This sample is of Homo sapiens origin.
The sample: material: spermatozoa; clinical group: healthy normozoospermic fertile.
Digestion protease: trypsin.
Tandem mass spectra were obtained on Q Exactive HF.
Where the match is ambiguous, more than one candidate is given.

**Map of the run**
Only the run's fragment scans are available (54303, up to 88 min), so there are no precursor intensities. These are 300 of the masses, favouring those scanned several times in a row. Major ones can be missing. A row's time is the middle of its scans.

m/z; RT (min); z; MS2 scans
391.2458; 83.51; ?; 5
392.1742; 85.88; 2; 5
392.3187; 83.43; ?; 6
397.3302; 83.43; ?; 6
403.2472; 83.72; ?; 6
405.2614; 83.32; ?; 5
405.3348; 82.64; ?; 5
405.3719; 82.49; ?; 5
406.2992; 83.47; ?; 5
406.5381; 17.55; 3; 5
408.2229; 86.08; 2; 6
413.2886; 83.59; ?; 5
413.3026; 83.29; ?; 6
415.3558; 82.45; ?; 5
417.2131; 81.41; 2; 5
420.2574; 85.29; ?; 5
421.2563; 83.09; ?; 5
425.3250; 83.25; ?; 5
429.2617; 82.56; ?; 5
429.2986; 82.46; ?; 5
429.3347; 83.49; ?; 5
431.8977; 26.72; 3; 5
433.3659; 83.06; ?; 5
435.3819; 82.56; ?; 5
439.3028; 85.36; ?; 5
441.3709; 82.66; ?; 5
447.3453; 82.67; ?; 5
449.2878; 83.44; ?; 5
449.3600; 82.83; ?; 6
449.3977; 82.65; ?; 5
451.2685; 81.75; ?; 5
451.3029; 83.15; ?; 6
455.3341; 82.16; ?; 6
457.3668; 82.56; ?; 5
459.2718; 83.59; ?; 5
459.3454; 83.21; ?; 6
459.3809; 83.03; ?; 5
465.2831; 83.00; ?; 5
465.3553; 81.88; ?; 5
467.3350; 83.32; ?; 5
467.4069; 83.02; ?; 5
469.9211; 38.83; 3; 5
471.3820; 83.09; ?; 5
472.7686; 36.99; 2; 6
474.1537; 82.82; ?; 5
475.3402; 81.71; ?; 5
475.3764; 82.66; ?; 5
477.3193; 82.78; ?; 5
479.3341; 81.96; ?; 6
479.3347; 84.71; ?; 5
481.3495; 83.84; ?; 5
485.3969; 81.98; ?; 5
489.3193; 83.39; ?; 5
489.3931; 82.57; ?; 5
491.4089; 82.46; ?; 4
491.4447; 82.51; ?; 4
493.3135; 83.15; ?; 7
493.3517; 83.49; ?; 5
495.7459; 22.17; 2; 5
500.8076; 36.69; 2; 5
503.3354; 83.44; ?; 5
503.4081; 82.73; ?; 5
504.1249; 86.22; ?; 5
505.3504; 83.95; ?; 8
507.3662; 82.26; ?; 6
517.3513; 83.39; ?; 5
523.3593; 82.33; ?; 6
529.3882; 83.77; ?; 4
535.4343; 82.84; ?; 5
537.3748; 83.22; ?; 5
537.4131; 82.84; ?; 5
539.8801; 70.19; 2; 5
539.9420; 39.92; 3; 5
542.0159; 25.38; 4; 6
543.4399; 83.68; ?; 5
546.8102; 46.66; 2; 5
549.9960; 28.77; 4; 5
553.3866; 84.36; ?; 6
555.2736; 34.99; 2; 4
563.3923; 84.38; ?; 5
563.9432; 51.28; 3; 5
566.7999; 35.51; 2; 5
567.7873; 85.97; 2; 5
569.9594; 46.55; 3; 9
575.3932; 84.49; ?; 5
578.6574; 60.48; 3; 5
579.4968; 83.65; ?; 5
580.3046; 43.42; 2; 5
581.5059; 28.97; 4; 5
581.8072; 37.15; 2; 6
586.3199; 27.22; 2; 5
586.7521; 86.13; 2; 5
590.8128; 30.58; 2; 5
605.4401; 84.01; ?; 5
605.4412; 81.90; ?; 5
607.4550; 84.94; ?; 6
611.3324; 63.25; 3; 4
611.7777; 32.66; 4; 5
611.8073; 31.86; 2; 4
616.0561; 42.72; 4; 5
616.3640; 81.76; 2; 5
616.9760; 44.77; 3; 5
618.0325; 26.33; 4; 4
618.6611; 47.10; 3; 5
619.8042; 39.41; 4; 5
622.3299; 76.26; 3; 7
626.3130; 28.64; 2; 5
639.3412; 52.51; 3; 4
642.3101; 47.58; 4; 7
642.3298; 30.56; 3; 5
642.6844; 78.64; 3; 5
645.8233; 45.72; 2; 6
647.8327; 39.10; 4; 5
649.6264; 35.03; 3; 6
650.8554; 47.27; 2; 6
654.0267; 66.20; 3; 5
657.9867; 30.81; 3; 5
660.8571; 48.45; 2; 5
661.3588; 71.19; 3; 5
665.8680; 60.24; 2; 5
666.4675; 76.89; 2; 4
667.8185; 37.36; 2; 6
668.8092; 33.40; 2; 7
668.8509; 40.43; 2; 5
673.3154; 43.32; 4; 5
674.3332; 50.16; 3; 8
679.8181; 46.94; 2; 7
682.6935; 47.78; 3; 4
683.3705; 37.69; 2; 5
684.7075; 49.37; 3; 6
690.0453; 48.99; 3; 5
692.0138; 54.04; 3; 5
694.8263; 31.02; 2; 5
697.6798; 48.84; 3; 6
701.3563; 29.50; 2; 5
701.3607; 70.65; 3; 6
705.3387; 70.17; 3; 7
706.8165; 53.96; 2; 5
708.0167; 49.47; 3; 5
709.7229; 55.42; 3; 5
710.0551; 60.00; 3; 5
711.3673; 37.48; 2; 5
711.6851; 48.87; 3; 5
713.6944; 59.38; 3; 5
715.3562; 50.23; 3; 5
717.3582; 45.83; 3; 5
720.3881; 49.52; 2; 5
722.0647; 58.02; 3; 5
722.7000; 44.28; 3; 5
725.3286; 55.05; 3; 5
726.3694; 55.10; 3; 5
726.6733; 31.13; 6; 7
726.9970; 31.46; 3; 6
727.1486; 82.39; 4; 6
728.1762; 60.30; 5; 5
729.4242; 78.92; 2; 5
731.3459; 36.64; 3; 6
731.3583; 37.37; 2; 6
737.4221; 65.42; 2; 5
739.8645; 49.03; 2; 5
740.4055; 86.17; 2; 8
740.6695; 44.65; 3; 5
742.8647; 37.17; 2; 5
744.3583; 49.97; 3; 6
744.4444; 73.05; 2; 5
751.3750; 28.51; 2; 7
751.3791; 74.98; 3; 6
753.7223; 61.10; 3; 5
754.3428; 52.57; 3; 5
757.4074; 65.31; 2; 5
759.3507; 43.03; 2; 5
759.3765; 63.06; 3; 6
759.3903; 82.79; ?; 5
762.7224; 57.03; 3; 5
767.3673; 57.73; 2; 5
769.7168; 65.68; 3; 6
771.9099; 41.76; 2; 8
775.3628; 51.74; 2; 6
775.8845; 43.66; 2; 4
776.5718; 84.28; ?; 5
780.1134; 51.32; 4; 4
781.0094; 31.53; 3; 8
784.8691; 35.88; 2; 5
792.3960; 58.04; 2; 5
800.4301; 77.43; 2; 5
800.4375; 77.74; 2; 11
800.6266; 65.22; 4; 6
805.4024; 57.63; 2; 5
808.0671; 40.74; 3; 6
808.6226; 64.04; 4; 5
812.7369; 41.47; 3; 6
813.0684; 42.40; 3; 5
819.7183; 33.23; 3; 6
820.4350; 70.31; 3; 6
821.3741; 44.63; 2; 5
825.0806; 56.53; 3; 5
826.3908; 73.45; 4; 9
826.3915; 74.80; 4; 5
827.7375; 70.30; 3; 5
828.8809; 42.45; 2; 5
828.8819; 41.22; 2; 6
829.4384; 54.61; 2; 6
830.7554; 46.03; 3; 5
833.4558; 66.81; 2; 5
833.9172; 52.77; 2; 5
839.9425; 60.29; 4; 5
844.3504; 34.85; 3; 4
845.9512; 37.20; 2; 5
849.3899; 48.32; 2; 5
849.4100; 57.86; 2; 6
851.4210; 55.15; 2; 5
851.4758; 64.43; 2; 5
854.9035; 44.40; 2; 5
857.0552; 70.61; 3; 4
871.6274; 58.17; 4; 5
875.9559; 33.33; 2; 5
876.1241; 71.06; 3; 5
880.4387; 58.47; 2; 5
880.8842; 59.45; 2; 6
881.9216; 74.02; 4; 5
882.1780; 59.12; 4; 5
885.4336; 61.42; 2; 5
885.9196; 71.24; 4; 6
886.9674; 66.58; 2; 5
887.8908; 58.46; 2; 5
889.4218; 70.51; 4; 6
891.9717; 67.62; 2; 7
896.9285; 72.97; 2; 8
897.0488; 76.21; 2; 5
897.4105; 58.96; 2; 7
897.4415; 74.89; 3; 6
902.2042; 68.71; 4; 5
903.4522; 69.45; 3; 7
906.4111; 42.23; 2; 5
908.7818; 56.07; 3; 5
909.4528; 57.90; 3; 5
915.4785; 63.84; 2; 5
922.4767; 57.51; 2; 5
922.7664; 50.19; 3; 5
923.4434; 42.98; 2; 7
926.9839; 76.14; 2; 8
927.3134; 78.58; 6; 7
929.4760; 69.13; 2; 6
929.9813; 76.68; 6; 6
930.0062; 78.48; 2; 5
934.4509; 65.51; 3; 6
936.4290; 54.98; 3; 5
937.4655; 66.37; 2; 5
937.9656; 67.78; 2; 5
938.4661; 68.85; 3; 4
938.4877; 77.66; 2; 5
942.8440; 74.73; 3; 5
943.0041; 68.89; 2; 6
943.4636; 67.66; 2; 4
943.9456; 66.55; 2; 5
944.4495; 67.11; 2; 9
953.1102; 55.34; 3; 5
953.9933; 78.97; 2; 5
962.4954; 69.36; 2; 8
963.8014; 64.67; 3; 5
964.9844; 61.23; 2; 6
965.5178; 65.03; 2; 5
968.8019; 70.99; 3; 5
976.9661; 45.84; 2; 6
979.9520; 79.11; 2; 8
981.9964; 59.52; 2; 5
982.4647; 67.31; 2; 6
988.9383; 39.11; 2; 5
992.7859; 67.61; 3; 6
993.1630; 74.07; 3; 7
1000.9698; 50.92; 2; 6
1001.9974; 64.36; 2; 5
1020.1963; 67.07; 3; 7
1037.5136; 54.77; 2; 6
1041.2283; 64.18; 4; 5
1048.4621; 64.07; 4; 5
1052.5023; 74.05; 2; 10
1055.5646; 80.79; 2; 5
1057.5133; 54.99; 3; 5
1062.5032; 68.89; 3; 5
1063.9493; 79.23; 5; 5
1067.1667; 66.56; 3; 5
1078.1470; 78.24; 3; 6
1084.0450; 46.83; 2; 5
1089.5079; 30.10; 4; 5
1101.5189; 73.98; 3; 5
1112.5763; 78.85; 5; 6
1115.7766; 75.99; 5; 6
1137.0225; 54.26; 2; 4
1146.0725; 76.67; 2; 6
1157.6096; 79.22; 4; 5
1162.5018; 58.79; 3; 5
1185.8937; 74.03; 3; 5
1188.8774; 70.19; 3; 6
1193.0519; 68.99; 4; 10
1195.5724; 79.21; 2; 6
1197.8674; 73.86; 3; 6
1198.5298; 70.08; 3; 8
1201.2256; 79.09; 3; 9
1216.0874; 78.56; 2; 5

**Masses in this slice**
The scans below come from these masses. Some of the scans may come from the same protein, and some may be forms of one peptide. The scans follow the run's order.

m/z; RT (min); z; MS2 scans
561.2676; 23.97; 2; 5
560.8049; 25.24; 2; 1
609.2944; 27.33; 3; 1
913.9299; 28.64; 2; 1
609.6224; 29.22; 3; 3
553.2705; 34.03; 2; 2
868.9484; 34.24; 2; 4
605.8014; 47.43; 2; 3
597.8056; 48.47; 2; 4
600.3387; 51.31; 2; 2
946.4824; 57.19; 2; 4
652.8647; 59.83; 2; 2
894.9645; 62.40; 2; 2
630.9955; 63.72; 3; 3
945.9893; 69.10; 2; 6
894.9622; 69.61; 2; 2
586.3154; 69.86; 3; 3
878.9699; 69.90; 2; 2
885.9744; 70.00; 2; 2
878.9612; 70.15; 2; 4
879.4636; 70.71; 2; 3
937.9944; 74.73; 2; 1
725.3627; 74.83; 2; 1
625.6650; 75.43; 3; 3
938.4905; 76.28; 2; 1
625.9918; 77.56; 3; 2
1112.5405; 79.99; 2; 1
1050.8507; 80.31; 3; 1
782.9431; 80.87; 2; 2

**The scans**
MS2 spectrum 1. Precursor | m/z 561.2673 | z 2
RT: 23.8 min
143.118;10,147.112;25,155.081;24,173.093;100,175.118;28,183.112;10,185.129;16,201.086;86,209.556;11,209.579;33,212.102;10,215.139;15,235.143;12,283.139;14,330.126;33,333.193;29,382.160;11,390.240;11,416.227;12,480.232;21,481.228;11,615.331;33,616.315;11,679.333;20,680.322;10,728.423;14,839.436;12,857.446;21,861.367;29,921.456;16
Peptide call: AEELAQM[Oxidation]WK (confidence 0.99)
Explained peaks: 147.112 y1, 333.193 y2, 480.232 y3, 679.333 y5, 921.456 y7, 201.086 b2, 330.126 b3, 416.227 y3-CH4SO, 173.093 a2, 185.129 LA internal

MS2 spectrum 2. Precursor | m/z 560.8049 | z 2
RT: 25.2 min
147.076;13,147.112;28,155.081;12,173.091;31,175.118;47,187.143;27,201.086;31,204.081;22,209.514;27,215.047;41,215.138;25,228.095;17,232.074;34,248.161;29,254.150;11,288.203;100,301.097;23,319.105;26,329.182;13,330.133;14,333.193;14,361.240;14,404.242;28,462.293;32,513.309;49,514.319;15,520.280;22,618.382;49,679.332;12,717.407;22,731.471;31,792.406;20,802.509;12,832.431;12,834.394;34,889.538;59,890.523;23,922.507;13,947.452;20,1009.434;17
Peptide call: AC[Carbamidomethyl]SALGVTITK (confidence 0.99)
Explained peaks: 147.112 y1, 248.161 y2, 361.240 y3, 462.293 y4, 618.382 y6, 731.471 y7, 802.509 y8, 889.538 y9, 232.074 b2, 319.105 b3, 301.097 b3-H2O, 204.081 a2, 329.182 SALG internal

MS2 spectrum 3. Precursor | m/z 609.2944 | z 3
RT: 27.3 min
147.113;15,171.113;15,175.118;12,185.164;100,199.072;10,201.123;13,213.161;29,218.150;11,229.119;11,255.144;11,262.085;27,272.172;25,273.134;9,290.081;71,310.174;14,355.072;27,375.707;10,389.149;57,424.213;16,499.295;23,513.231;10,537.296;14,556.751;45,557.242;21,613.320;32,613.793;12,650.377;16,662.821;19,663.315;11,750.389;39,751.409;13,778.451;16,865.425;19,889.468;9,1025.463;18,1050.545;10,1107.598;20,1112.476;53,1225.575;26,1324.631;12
Peptide call: IVC[Carbamidomethyl]EVLSC[Carbamidomethyl]DHNGGLPR (confidence 0.99)
Explained peaks: 175.118 y1, 272.172 y2, 499.295 y5, 750.389 y7, 375.707 y7++, 865.425 y8, 1025.463 y9, 513.231 y9++, 1112.476 y10, 556.751 y10++, 1225.575 y11, 1324.631 y12, 662.821 y12++, 213.161 b2, 255.144 y2-NH3, 424.213 y8-H2O++, 185.164 a2, 171.113 GL internal, 201.123 LS internal, 229.119 EV internal, 262.085 C[Carbamidomethyl]E-CO internal, 290.081 C[Carbamidomethyl]E internal, 389.149 VC[Carbamidomethyl]E internal

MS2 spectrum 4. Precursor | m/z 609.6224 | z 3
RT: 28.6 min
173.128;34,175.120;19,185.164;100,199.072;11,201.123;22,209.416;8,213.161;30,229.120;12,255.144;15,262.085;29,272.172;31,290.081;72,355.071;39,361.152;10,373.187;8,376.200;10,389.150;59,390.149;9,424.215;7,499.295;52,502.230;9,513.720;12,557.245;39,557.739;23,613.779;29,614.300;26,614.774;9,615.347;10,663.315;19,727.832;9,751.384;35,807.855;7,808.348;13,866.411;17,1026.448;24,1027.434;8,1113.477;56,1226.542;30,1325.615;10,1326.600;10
Against scan 3, the neutral mass is about 0.98 Da heavier. Shared peaks include that scan's b2, y1, y2 and y5. Moved by the same mass, divided by the ion's charge: that scan's y7 to 751.384, y7++ to 376.200, y8 to 866.411, y9 to 1026.448, y9++ to 513.720.
Peptide call: IVC[Carbamidomethyl]EVLSC[Carbamidomethyl]DHN[Deamidated]GGLPR (confidence 0.98)
Explained peaks: 175.120 y1, 272.172 y2, 499.295 y5, 751.384 y7, 376.200 y7++, 866.411 y8, 1026.448 y9, 513.720 y9++, 1113.477 y10, 557.245 y10++, 1226.542 y11, 613.779 y11++, 1325.615 y12, 663.315 y12++, 727.832 y13++, 807.855 y14++, 213.161 b2, 373.187 b3, 502.230 b4, 255.144 y2-NH3, 185.164 a2, 173.128 LS-CO internal, 201.123 LS internal, 229.120 EV internal, 262.085 C[Carbamidomethyl]E-CO internal, 290.081 C[Carbamidomethyl]E internal, 361.152 LSC[Carbamidomethyl] internal, 389.150 VC[Carbamidomethyl]E internal

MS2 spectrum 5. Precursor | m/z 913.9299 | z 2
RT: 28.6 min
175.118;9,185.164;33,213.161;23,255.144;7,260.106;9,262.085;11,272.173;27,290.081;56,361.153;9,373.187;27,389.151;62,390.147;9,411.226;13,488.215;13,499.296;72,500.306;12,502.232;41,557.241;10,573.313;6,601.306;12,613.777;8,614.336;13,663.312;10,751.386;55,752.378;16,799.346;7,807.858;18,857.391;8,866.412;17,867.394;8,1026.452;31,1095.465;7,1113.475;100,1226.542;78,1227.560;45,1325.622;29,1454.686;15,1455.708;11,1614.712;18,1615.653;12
Same neutral mass as scan 4, in a different charge state and at about the same time. Recurring here: scan 4's y9, y10, y10++, y11, y11++, y12, y12++ and y14++.
Peptide call: IVC[Carbamidomethyl]EVLSC[Carbamidomethyl]DHN[Deamidated]GGLPR (confidence 0.99)
Explained peaks: 175.118 y1, 272.173 y2, 499.296 y5, 614.336 y6, 751.386 y7, 866.412 y8, 1026.452 y9, 1113.475 y10, 557.241 y10++, 1226.542 y11, 613.777 y11++, 1325.622 y12, 663.312 y12++, 1454.686 y13, 1614.712 y14, 807.858 y14++, 857.391 y15++, 213.161 b2, 373.187 b3, 502.232 b4, 601.306 b5, 255.144 y2-NH3, 1095.465 y10-H2O, 799.346 y14-NH3++, 185.164 a2, 260.106 VC[Carbamidomethyl] internal, 262.085 C[Carbamidomethyl]E-CO internal, 290.081 C[Carbamidomethyl]E internal, 361.153 LSC[Carbamidomethyl] internal, 389.151 VC[Carbamidomethyl]E internal, 488.215 VC[Carbamidomethyl]EV internal

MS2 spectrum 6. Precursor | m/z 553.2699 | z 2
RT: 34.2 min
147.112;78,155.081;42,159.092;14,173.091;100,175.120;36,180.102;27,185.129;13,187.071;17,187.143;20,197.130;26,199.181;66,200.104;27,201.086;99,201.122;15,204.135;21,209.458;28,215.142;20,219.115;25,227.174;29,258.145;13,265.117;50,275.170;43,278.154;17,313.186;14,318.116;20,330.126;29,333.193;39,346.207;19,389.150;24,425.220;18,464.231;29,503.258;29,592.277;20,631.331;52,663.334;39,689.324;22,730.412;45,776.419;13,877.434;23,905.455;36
Against scan 1, the neutral mass is about 15.99 Da lighter. The peaks in common include that scan's b2, b3, y1 and y2. Shifted by that mass: that scan's y3 to 464.231, y5 to 663.334, y7 to 905.455.
Peptide call: AEELAQMWK (confidence 0.99)
Explained peaks: 147.112 y1, 333.193 y2, 464.231 y3, 663.334 y5, 776.419 y6, 905.455 y7, 201.086 b2, 330.126 b3, 173.091 a2, 313.186 LAQ internal, 159.092 immonium W

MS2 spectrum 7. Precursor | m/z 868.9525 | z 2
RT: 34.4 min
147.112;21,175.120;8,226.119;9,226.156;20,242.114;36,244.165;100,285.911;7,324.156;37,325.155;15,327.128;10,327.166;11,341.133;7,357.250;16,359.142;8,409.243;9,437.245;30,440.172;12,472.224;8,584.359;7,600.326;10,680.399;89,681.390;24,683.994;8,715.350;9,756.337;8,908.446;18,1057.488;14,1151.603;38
Peptide call: [Acetyl]-AQTDKPTC[Carbamidomethyl]IPPELPK (confidence 0.90)
Explained peaks: 147.112 y1, 244.165 y2, 357.250 y3, 680.399 y6, 1151.603 y10, 242.114 b2, 1057.488 b9, 226.156 y2-H2O, 325.155 b3-H2O, 440.172 b4-H2O, 324.156 PPE internal, 472.224 PTC[Carbamidomethyl]I internal

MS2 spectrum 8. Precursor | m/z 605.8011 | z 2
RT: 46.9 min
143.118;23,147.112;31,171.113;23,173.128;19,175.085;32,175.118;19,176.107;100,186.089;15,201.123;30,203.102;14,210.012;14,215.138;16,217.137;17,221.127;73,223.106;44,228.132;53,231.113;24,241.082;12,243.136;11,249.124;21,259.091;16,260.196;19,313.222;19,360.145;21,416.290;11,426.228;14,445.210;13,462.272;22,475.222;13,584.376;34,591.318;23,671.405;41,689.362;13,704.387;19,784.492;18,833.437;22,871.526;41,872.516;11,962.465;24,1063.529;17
Peptide call: FTEEIEW[Oxidation]LK (confidence 0.90)
Explained peaks: 147.112 y1, 260.196 y2, 462.272 y3, 591.318 y4, 704.387 y5, 833.437 y6, 962.465 y7, 1063.529 y8, 249.124 b2, 231.113 b2-H2O, 221.127 a2, 445.210 IEW[Oxidation] internal

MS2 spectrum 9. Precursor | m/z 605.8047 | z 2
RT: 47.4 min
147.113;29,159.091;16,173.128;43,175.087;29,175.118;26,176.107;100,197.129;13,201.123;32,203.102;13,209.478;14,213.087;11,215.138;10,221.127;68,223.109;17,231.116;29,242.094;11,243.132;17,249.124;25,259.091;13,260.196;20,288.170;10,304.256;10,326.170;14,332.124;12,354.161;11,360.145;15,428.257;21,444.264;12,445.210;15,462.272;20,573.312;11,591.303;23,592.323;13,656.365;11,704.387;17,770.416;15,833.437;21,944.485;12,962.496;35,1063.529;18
Same precursor as scan 8. The peaks in common include scan 8's b2, y1, y2, y3, y5, y6 and y8.
Peptide call: FTEEIEW[Oxidation]LK (confidence 0.90)
Explained peaks: 147.113 y1, 260.196 y2, 462.272 y3, 591.303 y4, 704.387 y5, 833.437 y6, 962.496 y7, 1063.529 y8, 249.124 b2, 573.312 y4-H2O, 944.485 y7-H2O, 231.116 b2-H2O, 221.127 a2, 215.138 EI-CO internal, 243.132 EI internal, 259.091 EE internal, 332.124 EW[Oxidation] internal, 445.210 IEW[Oxidation] internal, 159.091 immonium W

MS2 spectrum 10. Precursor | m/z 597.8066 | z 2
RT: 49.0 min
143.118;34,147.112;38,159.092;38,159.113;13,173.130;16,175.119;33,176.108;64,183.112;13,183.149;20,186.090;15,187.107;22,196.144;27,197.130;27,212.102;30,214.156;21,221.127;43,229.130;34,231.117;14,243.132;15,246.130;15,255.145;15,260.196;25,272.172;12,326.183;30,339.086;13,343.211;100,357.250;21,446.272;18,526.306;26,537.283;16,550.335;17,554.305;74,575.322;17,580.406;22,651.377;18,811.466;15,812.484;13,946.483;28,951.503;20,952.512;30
Relative to scan 8, this peptide measures about 15.99 Da lighter. Recurring here: scan 8's y1 and y2. Shifted by that mass: scan 8's y3 to 446.272, y4 to 575.322, y7 to 946.483.
Peptide call: FTEEIEWLK (confidence 0.99)
Explained peaks: 147.112 y1, 260.196 y2, 446.272 y3, 575.322 y4, 946.483 y7, 221.127 a2, 159.092 immonium W

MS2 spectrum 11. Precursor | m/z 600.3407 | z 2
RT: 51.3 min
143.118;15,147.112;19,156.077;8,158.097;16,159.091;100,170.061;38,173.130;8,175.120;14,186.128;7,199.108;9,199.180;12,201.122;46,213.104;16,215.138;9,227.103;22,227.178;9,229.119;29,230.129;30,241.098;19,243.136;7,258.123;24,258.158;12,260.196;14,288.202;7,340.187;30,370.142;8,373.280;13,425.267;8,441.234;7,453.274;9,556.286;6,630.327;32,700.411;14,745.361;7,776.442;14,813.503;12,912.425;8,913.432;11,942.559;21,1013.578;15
Peptide call: WAELTPELLK (confidence 0.99)
Explained peaks: 147.112 y1, 260.196 y2, 373.280 y3, 813.503 y7, 1013.578 y9, 258.123 b2, 230.129 a2, 340.187 PEL internal, 441.234 ELTP internal, 159.091 immonium W

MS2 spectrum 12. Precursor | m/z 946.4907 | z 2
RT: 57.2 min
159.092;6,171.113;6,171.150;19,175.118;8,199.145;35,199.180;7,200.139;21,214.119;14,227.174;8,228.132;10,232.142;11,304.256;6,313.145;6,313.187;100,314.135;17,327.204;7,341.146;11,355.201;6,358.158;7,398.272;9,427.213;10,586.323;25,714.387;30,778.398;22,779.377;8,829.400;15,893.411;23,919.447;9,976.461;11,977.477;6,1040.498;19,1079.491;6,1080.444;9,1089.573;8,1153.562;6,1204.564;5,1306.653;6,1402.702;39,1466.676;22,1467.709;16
Peptide call: VVNLPTDLFN[Deamidated]SVM[Oxidation]NVGR (confidence 0.65); alternatively VVNLPTDLFNSVM[Oxidation]N[Deamidated]VGR (confidence 0.30)
Explained peaks for the first candidate: 175.118 y1, 232.142 y2, 778.398 y7, 893.411 y8, 1040.498 y9, 1153.562 y10, 1466.676 y13, 199.145 b2, 313.187 b3, 714.387 y7-CH4SO, 1089.573 y10-CH4SO, 1402.702 y13-CH4SO, 171.150 a2, 200.139 NL-CO internal, 214.119 VN internal, 228.132 NL internal, 314.135 PTD internal, 327.204 VNL internal

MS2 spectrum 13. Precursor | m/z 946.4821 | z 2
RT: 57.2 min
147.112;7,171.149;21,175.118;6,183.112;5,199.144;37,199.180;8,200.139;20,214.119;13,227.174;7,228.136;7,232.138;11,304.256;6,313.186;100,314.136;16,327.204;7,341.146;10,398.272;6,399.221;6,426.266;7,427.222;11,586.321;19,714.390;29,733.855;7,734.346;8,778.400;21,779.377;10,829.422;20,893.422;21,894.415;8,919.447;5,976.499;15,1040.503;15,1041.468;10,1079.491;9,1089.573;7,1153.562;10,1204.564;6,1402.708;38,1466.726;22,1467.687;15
Peptide call: VVNLPTDLFN[Deamidated]SVM[Oxidation]NVGR (confidence 0.65); alternatively VVNLPTDLFNSVM[Oxidation]N[Deamidated]VGR (confidence 0.30)
Explained peaks for the first candidate: 175.118 y1, 232.138 y2, 778.400 y7, 893.422 y8, 1040.503 y9, 1153.562 y10, 733.855 y13++, 199.144 b2, 313.186 b3, 426.266 b4, 714.390 y7-CH4SO, 829.422 y8-CH4SO, 1089.573 y10-CH4SO, 171.149 a2, 200.139 NL-CO internal, 214.119 VN internal, 228.136 NL internal, 314.136 PTD internal, 327.204 VNL internal

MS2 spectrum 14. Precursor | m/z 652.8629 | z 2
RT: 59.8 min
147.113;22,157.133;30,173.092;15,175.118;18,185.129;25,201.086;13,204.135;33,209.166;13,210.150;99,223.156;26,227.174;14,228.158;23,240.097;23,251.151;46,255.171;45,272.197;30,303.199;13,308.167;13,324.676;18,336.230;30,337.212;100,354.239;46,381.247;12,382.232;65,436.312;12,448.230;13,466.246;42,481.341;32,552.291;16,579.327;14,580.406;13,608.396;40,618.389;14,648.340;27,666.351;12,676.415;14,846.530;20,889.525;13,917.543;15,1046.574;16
Peptide call: ALAC[Carbamidomethyl]SALGVTITK (confidence 0.45); alternatively anything else (confidence 0.55)
Explained peaks: 147.113 y1, 618.389 y6, 889.525 y9, 185.129 b2, 552.291 y11-NH3++, 157.133 a2

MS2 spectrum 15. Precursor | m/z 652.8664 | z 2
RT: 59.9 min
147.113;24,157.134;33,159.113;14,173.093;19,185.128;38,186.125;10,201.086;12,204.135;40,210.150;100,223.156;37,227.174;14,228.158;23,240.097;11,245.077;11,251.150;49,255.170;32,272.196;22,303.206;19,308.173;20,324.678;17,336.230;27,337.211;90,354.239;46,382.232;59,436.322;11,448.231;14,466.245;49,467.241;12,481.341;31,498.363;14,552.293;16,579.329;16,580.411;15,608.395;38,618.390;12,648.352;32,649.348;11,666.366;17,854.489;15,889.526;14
Peptide call: ALAC[Carbamidomethyl]SALGVTITK (confidence 0.50); alternatively anything else (confidence 0.50)
Explained peaks: 147.113 y1, 618.390 y6, 889.526 y9, 185.128 b2, 552.293 y11-NH3++, 157.134 a2

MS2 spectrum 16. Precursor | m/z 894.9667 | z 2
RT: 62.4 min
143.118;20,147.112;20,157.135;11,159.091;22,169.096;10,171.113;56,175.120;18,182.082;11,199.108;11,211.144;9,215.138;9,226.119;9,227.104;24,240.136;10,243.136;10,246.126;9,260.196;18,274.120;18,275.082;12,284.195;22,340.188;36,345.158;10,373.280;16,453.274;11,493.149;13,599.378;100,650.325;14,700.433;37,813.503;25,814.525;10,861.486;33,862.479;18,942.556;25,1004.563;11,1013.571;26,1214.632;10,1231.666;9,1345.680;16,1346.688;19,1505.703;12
Against scan 11, the neutral mass is about 589.25 Da heavier. Recurring here: that scan's y1, y2, y3, y7 and y9.
Peptide call: VALC[Carbamidomethyl]NW[Dioxidation]AELTPELLK (confidence 0.90)
Explained peaks: 147.112 y1, 260.196 y2, 373.280 y3, 599.378 y5, 700.433 y6, 813.503 y7, 942.556 y8, 1013.571 y9, 1231.666 y10, 1345.680 y11, 1505.703 y12, 171.113 b2, 284.195 b3, 1214.632 y10-NH3, 143.118 a2, 199.108 TP internal, 215.138 LT internal, 227.104 PE internal, 246.126 LC[Carbamidomethyl]-CO internal, 274.120 LC[Carbamidomethyl] internal, 275.082 C[Carbamidomethyl]N internal, 340.188 PEL internal, 345.158 ALC[Carbamidomethyl] internal, 493.149 C[Carbamidomethyl]NW[Dioxidation] internal, 159.091 immonium W, 1346.688 y11 13C

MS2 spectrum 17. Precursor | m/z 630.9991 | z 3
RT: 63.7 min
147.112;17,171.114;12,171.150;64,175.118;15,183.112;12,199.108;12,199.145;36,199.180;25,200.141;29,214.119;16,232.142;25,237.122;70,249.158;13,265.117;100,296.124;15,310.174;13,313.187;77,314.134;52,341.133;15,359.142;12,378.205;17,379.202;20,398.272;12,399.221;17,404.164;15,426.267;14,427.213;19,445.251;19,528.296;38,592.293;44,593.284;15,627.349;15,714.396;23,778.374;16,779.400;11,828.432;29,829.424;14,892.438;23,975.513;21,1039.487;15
Peptide call: VVNLPTDLFNSVM[Oxidation]NVGR (confidence 0.99)
Explained peaks: 175.118 y1, 232.142 y2, 445.251 y4, 592.293 y5, 778.374 y7, 892.438 y8, 1039.487 y9, 199.145 b2, 313.187 b3, 426.267 b4, 828.432 y8-CH4SO, 171.150 a2, 296.124 PTD-H2O internal, 314.134 PTD internal

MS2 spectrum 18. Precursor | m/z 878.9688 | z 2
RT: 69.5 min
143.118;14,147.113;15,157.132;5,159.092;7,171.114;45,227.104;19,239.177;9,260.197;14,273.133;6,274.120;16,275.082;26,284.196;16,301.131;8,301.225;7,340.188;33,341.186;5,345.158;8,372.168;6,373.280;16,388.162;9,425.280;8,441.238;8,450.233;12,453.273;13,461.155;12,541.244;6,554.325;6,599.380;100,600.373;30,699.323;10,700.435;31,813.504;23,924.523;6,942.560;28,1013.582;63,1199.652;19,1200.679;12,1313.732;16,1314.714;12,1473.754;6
Compared with scan 16, the neutral mass is about 32.00 Da lighter. The peaks in common include that scan's y1, y2, y3, y5, y6, y7, y8 and y9. Shifted by that mass: scan 16's y10 to 1199.652.
Peptide call: VALC[Carbamidomethyl]NWAELTPELLK (confidence 0.99)
Explained peaks: 147.113 y1, 260.197 y2, 373.280 y3, 599.380 y5, 700.435 y6, 813.504 y7, 942.560 y8, 1013.582 y9, 1199.652 y10, 1313.732 y11, 1473.754 y12, 171.114 b2, 284.196 b3, 924.523 y8-H2O, 541.244 b5-NH3, 143.118 a2, 227.104 PE internal, 273.133 NW-CO internal, 274.120 LC[Carbamidomethyl] internal, 275.082 C[Carbamidomethyl]N internal, 301.131 NW internal, 340.188 PEL internal, 345.158 ALC[Carbamidomethyl] internal, 372.168 NWA internal, 388.162 LC[Carbamidomethyl]N internal, 453.273 PELL internal, 159.092 immonium W

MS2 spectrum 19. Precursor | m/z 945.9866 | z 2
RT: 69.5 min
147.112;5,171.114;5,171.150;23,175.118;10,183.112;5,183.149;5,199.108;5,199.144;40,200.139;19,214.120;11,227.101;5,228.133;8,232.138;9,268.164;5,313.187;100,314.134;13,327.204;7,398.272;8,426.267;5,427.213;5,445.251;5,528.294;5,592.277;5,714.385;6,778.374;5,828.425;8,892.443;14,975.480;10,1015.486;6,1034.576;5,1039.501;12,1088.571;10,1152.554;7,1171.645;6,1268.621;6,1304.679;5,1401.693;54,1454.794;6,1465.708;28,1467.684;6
Same neutral mass as scan 17, at another charge, but 6 min later. Recurring here: that scan's b3, b4, y1, y2, y4, y7, y8 and y9.
Peptide call: VVNLPTDLFNSVM[Oxidation]NVGR (confidence 0.99)
Explained peaks: 175.118 y1, 232.138 y2, 445.251 y4, 592.277 y5, 778.374 y7, 892.443 y8, 1039.501 y9, 1465.708 y13, 199.144 b2, 313.187 b3, 426.267 b4, 714.385 y7-CH4SO, 171.150 a2, 398.272 a4, 171.114 PT-CO internal, 199.108 PT internal, 200.139 NL-CO internal, 214.120 VN internal, 228.133 NL internal, 314.134 PTD internal, 327.204 VNL internal

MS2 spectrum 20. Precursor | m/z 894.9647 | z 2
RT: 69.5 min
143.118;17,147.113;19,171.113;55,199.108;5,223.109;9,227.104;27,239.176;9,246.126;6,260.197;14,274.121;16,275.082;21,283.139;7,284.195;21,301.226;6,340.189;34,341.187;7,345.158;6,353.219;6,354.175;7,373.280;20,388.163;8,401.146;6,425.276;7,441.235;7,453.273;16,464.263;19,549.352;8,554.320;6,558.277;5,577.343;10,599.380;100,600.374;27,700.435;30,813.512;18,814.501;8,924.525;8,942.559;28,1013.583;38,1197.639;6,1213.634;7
Same precursor as scan 16, but 7 min later. The peaks in common include that scan's y1, y2, y3, y5, y6, y7, y8 and y9.
Peptide call: VALC[Carbamidomethyl]NW[Dioxidation]AELTPELLK (confidence 0.90)
Explained peaks: 147.113 y1, 260.197 y2, 373.280 y3, 599.380 y5, 700.435 y6, 813.512 y7, 942.559 y8, 1013.583 y9, 171.113 b2, 284.195 b3, 558.277 b5, 924.525 y8-H2O, 1213.634 y10-H2O, 143.118 a2, 199.108 TP internal, 227.104 PE internal, 246.126 LC[Carbamidomethyl]-CO internal, 274.121 LC[Carbamidomethyl] internal, 275.082 C[Carbamidomethyl]N internal, 340.189 PEL internal, 345.158 ALC[Carbamidomethyl] internal, 441.235 ELTP internal, 453.273 PELL internal

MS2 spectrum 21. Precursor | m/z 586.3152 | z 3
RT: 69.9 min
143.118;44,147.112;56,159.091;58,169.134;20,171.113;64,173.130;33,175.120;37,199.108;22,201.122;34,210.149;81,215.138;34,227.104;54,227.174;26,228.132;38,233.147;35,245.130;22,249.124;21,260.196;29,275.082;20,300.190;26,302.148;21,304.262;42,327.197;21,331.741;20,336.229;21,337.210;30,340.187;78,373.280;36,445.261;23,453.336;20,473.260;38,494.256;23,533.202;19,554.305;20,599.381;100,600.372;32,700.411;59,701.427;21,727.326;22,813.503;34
The same neutral mass as scan 18, in a different charge state and at about the same time. Recurring here: that scan's b2, y1, y2, y3, y5 and y7.
Peptide call: VALC[Carbamidomethyl]NWAELTPELLK (confidence 0.99)
Explained peaks: 147.112 y1, 260.196 y2, 373.280 y3, 599.381 y5, 300.190 y5++, 700.411 y6, 813.503 y7, 171.113 b2, 727.326 b6-NH3, 143.118 a2, 340.187 PEL internal, 159.091 immonium W

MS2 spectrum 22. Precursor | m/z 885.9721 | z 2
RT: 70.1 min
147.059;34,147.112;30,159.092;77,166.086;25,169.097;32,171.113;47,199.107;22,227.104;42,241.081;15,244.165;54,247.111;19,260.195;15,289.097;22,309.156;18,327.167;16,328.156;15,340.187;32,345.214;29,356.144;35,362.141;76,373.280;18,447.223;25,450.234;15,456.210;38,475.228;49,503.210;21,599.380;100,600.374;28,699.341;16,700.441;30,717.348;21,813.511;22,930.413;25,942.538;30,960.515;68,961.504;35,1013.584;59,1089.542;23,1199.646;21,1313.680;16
Relative to scan 21, this peptide measures about 14.01 Da heavier. Recurring here: scan 21's b2, y1, y2, y3, y5 and y7.
Peptide call: VALC[Propionamide]NWAELTPELLK (confidence 0.70); alternatively anything else (confidence 0.30)
Explained peaks: 147.112 y1, 260.195 y2, 373.280 y3, 599.380 y5, 813.511 y7, 942.538 y8, 1013.584 y9, 1199.646 y10, 171.113 b2, 340.187 PEL internal, 159.092 immonium W

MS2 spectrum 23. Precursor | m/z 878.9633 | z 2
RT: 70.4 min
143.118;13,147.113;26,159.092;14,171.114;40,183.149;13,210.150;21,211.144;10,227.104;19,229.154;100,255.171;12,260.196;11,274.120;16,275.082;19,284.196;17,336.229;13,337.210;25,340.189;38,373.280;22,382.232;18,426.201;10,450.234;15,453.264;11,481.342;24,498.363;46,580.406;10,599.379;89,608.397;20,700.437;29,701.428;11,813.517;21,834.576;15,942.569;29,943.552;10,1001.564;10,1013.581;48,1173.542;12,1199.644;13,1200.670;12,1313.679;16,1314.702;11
Same precursor as scan 18. Shared peaks include scan 18's y2, y3, y5, y6, y7, y8, y9 and y10.
Peptide call: VALC[Carbamidomethyl]NWAELTPELLK (confidence 0.90)
Explained peaks: 147.113 y1, 260.196 y2, 373.280 y3, 599.379 y5, 700.437 y6, 813.517 y7, 942.569 y8, 1013.581 y9, 1199.644 y10, 171.114 b2, 284.196 b3, 143.118 a2, 227.104 PE internal, 274.120 LC[Carbamidomethyl] internal, 275.082 C[Carbamidomethyl]N internal, 340.189 PEL internal, 159.092 immonium W

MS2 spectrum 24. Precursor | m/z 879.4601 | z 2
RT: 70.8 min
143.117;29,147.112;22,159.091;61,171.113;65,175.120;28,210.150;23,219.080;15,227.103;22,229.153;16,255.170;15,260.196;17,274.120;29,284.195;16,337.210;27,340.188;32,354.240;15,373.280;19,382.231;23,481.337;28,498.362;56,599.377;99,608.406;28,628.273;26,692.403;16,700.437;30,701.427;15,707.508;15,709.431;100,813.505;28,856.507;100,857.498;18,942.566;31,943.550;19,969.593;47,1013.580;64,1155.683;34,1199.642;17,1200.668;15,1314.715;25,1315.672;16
Compared with scan 21, this peptide measures about 0.98 Da heavier. The peaks in common include scan 21's b2, y1, y2, y3, y5 and y7.
Peptide call: VALC[Carbamidomethyl]N[Deamidated]WAELTPELLK (confidence 0.90); alternatively VALC[Carbamidomethyl]NWAELTPELLK as its M+1 isotope (confidence 0.05)
Explained peaks for the first candidate: 147.112 y1, 260.196 y2, 373.280 y3, 599.377 y5, 700.437 y6, 813.505 y7, 942.566 y8, 1013.580 y9, 1314.715 y11, 171.113 b2, 284.195 b3, 143.117 a2, 340.188 PEL internal, 159.091 immonium W

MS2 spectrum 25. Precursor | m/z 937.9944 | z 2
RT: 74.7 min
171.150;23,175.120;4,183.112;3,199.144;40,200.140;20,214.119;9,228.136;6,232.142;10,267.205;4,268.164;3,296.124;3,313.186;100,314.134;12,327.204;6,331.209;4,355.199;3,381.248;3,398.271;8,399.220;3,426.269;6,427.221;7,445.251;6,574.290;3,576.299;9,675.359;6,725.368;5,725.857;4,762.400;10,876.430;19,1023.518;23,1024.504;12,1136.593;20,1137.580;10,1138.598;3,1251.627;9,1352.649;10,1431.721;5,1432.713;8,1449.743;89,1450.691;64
Compared with scan 19, the neutral mass is about 15.98 Da lighter. Recurring here: scan 19's b2, b3, b4, y1, y2 and y4. Moved by the same mass: that scan's y5 to 576.299, y7 to 762.400, y9 to 1023.518, y13 to 1449.743.
Peptide call: VVNLPTDLFNSVMNVGR (confidence 0.99)
Explained peaks: 175.120 y1, 232.142 y2, 331.209 y3, 445.251 y4, 576.299 y5, 675.359 y6, 762.400 y7, 876.430 y8, 1023.518 y9, 1136.593 y10, 1251.627 y11, 1352.649 y12, 1449.743 y13, 725.368 y13++, 199.144 b2, 313.186 b3, 426.269 b4, 1431.721 y13-H2O, 1432.713 y13-NH3, 171.150 a2, 200.140 NL-CO internal, 214.119 VN internal, 228.136 NL internal, 296.124 PTD-H2O internal, 314.134 PTD internal, 327.204 VNL internal, 427.221 LPTD internal, 574.290 PTDLF internal

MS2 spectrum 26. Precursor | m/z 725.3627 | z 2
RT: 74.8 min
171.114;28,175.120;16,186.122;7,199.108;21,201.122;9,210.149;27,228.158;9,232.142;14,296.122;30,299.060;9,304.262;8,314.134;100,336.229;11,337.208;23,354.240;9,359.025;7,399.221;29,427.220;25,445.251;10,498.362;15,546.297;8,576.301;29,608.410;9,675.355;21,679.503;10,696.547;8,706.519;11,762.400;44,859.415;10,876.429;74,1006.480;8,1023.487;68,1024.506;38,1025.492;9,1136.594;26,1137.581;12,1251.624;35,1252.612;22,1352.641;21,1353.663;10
Against scan 25, this peptide measures about 425.26 Da lighter. Shared peaks include that scan's y4, y5, y6, y7, y8, y10, y11 and y12.
Peptide call: PTDLFNSVMNVGR (confidence 0.99)
Explained peaks: 175.120 y1, 232.142 y2, 445.251 y4, 576.301 y5, 675.355 y6, 762.400 y7, 876.429 y8, 1023.487 y9, 1136.594 y10, 1251.624 y11, 1352.641 y12, 199.108 b2, 314.134 b3, 427.220 b4, 859.415 y8-NH3, 1006.480 y9-NH3, 296.122 b3-H2O, 171.114 a2

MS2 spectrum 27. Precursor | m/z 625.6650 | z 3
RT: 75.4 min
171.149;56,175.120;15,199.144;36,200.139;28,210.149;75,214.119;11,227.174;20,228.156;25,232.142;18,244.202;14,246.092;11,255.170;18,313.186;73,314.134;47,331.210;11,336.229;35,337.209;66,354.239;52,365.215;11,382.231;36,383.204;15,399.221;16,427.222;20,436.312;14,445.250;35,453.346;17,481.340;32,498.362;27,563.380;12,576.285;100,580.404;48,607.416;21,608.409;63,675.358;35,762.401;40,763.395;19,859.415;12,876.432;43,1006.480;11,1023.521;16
The same neutral mass as scan 25, at another charge. The peaks in common include scan 25's y2, y3, y4, y5, y6, y7, y8 and y9.
Peptide call: VVNLPTDLFNSVMNVGR (confidence 0.99)
Explained peaks: 175.120 y1, 232.142 y2, 331.210 y3, 445.250 y4, 576.285 y5, 675.358 y6, 762.401 y7, 876.432 y8, 1023.521 y9, 199.144 b2, 313.186 b3, 859.415 y8-NH3, 1006.480 y9-NH3, 171.149 a2, 314.134 PTD internal, 427.222 LPTD internal

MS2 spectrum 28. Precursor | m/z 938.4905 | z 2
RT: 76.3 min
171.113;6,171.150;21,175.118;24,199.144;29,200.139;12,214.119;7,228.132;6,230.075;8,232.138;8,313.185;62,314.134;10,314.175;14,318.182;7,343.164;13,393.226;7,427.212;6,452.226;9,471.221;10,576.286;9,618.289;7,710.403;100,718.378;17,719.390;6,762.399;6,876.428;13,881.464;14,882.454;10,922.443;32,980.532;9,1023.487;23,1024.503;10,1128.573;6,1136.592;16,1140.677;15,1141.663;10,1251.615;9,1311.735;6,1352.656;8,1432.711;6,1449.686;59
Peptide call: VVNLPTDLFNSVMNVGR as its M+1 isotope (confidence 0.85); alternatively anything else (confidence 0.15)
Explained peaks: 175.118 y1, 232.138 y2, 576.286 y5, 762.399 y7, 876.428 y8, 1023.487 y9, 1136.592 y10, 1251.615 y11, 1352.656 y12, 1449.686 y13, 199.144 b2, 313.185 b3, 314.175 y3-NH3, 1432.711 y13-NH3, 171.150 a2, 314.134 PTD internal

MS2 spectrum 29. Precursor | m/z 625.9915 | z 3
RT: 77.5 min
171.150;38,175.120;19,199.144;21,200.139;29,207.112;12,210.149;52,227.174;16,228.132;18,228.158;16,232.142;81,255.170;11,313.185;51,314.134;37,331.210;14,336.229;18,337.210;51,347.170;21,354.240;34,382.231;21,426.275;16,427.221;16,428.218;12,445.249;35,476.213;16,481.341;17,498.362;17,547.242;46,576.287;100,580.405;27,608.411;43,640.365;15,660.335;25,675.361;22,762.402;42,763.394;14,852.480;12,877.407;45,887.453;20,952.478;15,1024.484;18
Against scan 25, the neutral mass is about 0.98 Da heavier. Shared peaks include that scan's b4, y1, y2, y3, y4, y5, y6 and y7. Moved by the same mass: that scan's y8 to 877.407, y9 to 1024.484.
Peptide call: VVNLPTDLFN[Deamidated]SVMNVGR (confidence 0.99)
Explained peaks: 175.120 y1, 232.142 y2, 331.210 y3, 445.249 y4, 576.287 y5, 675.361 y6, 762.402 y7, 877.407 y8, 1024.484 y9, 199.144 b2, 313.185 b3, 426.275 b4, 852.480 b8, 428.218 y4-NH3, 171.150 a2, 200.139 NL-CO internal, 228.132 NL internal, 314.134 PTD internal, 427.221 LPTD internal

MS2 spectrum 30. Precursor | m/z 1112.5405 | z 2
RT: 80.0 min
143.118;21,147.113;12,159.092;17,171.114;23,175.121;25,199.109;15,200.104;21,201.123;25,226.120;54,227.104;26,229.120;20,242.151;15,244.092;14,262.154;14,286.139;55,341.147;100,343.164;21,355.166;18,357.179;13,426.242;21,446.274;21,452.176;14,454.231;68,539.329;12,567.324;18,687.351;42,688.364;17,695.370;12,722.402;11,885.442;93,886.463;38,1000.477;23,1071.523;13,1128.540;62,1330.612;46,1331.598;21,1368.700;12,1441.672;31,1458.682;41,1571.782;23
Peptide call: AQPQDLIQW[Oxidation]GADYFEALSR (confidence 0.90)
Explained peaks: 175.121 y1, 262.154 y2, 446.274 y4, 722.402 y6, 885.442 y7, 1000.477 y8, 1071.523 y9, 1128.540 y10, 1330.612 y11, 1458.682 y12, 1571.782 y13, 200.104 b2, 1441.672 y12-NH3, 341.147 PQD internal, 357.179 QDL internal, 454.231 PQDL internal, 159.092 immonium W

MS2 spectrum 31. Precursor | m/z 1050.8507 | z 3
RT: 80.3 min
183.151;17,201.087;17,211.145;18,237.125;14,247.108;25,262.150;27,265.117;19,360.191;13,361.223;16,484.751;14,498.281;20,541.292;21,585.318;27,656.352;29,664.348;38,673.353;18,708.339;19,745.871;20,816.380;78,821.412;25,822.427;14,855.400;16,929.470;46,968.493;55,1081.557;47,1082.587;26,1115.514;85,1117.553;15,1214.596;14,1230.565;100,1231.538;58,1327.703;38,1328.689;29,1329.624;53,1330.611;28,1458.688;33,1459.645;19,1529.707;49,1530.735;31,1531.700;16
Peptide call: IPFSTFQFLYTYIAEVDGEIC[Carbamidomethyl]ASHVSR (confidence 0.99)
Explained peaks: 262.150 y2, 361.223 y3, 498.281 y4, 585.318 y5, 656.352 y6, 816.380 y7, 929.470 y8, 1115.514 y10, 1230.565 y11, 1329.624 y12, 1458.688 y13, 1529.707 y14, 211.145 b2, 821.412 b7, 968.493 b8, 1081.557 b9, 1327.703 b11-H2O, 1328.689 b11-NH3, 183.151 a2, 201.087 AE internal, 237.125 YT-CO internal, 247.108 YT-H2O internal, 265.117 YT internal, 708.339 PFSTFQ internal

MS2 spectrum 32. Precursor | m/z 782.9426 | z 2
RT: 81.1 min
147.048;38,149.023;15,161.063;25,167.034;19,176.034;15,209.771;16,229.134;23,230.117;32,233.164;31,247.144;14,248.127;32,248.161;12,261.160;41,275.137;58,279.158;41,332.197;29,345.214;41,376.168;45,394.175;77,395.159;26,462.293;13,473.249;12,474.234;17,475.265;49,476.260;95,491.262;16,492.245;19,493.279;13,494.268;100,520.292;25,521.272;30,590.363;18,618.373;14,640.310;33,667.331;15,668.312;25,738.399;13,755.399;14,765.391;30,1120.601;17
Peptide call: FLALAC[Carbamidomethyl]SALGVTITK (confidence 0.90)
Explained peaks: 248.161 y2, 462.293 y4, 1120.601 y11, 261.160 b2, 332.197 b3, 233.164 a2

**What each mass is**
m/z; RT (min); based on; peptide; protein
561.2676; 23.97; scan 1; AEELAQM[Oxidation]WK; ROPN1B (or a close relative)
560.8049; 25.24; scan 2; AC[Carbamidomethyl]SALGVTITK; ROPN1B (or a close relative)
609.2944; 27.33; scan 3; IVC[Carbamidomethyl]EVLSC[Carbamidomethyl]DHNGGLPR; ROPN1B
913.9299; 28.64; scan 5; IVC[Carbamidomethyl]EVLSC[Carbamidomethyl]DHN[Deamidated]GGLPR; ROPN1B
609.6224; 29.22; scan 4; IVC[Carbamidomethyl]EVLSC[Carbamidomethyl]DHN[Deamidated]GGLPR; ROPN1B
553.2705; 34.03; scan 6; AEELAQMWK; ROPN1B (or a close relative)
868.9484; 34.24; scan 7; [Acetyl]-AQTDKPTC[Carbamidomethyl]IPPELPK; ROPN1B (or a close relative)
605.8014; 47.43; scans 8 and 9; FTEEIEW[Oxidation]LK; ROPN1B (or a close relative)
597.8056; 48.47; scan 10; FTEEIEWLK; ROPN1B (or a close relative)
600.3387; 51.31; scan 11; WAELTPELLK; ROPN1B
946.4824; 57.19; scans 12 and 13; VVNLPTDLFN[Deamidated]SVM[Oxidation]NVGR (site uncertain); ROPN1B (or a close relative)
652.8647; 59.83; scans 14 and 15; ALAC[Carbamidomethyl]SALGVTITK (only a guess); ROPN1B (or a close relative), if the peptide is right
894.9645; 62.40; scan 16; VALC[Carbamidomethyl]NW[Dioxidation]AELTPELLK; ROPN1B
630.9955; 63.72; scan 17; VVNLPTDLFNSVM[Oxidation]NVGR; ROPN1B (or a close relative)
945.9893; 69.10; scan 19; VVNLPTDLFNSVM[Oxidation]NVGR; ROPN1B (or a close relative)
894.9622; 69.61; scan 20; VALC[Carbamidomethyl]NW[Dioxidation]AELTPELLK; ROPN1B
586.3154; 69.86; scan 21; VALC[Carbamidomethyl]NWAELTPELLK; ROPN1B
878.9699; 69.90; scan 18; VALC[Carbamidomethyl]NWAELTPELLK; ROPN1B
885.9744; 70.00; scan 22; VALC[Propionamide]NWAELTPELLK (uncertain); ROPN1B, if the peptide is right
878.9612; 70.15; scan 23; VALC[Carbamidomethyl]NWAELTPELLK; ROPN1B
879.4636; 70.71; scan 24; VALC[Carbamidomethyl]N[Deamidated]WAELTPELLK; ROPN1B
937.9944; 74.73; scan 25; VVNLPTDLFNSVMNVGR; ROPN1B (or a close relative)
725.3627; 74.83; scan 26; PTDLFNSVMNVGR; ROPN1B (or a close relative)
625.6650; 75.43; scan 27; VVNLPTDLFNSVMNVGR; ROPN1B (or a close relative)
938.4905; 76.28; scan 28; VVNLPTDLFNSVMNVGR as its M+1 isotope; ROPN1B (or a close relative)
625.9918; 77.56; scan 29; VVNLPTDLFN[Deamidated]SVMNVGR; ROPN1B (or a close relative)
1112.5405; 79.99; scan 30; AQPQDLIQW[Oxidation]GADYFEALSR; ROPN1B
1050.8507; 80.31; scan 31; IPFSTFQFLYTYIAEVDGEIC[Carbamidomethyl]ASHVSR; ROPN1B
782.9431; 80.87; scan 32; FLALAC[Carbamidomethyl]SALGVTITK; ROPN1B (or a close relative)

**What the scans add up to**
- Scans 1, 2, 3, 4, 5, 6, 7, 8, 9, 10, 11, 12, 13, 16, 17, 18, 19, 20, 21, 23, 24, 25, 26, 27, 28, 29, 30, 31 and 32: 12 peptides of Ropporin-1B (ROPN1B, Q9BZX4). These scans cover residues 2-16, 28-46, 59-73, 87-136 and 140-182 of its 212 residues. 7 of the peptides could also come from a close relative. Scans 14, 15 and 22 may belong here too.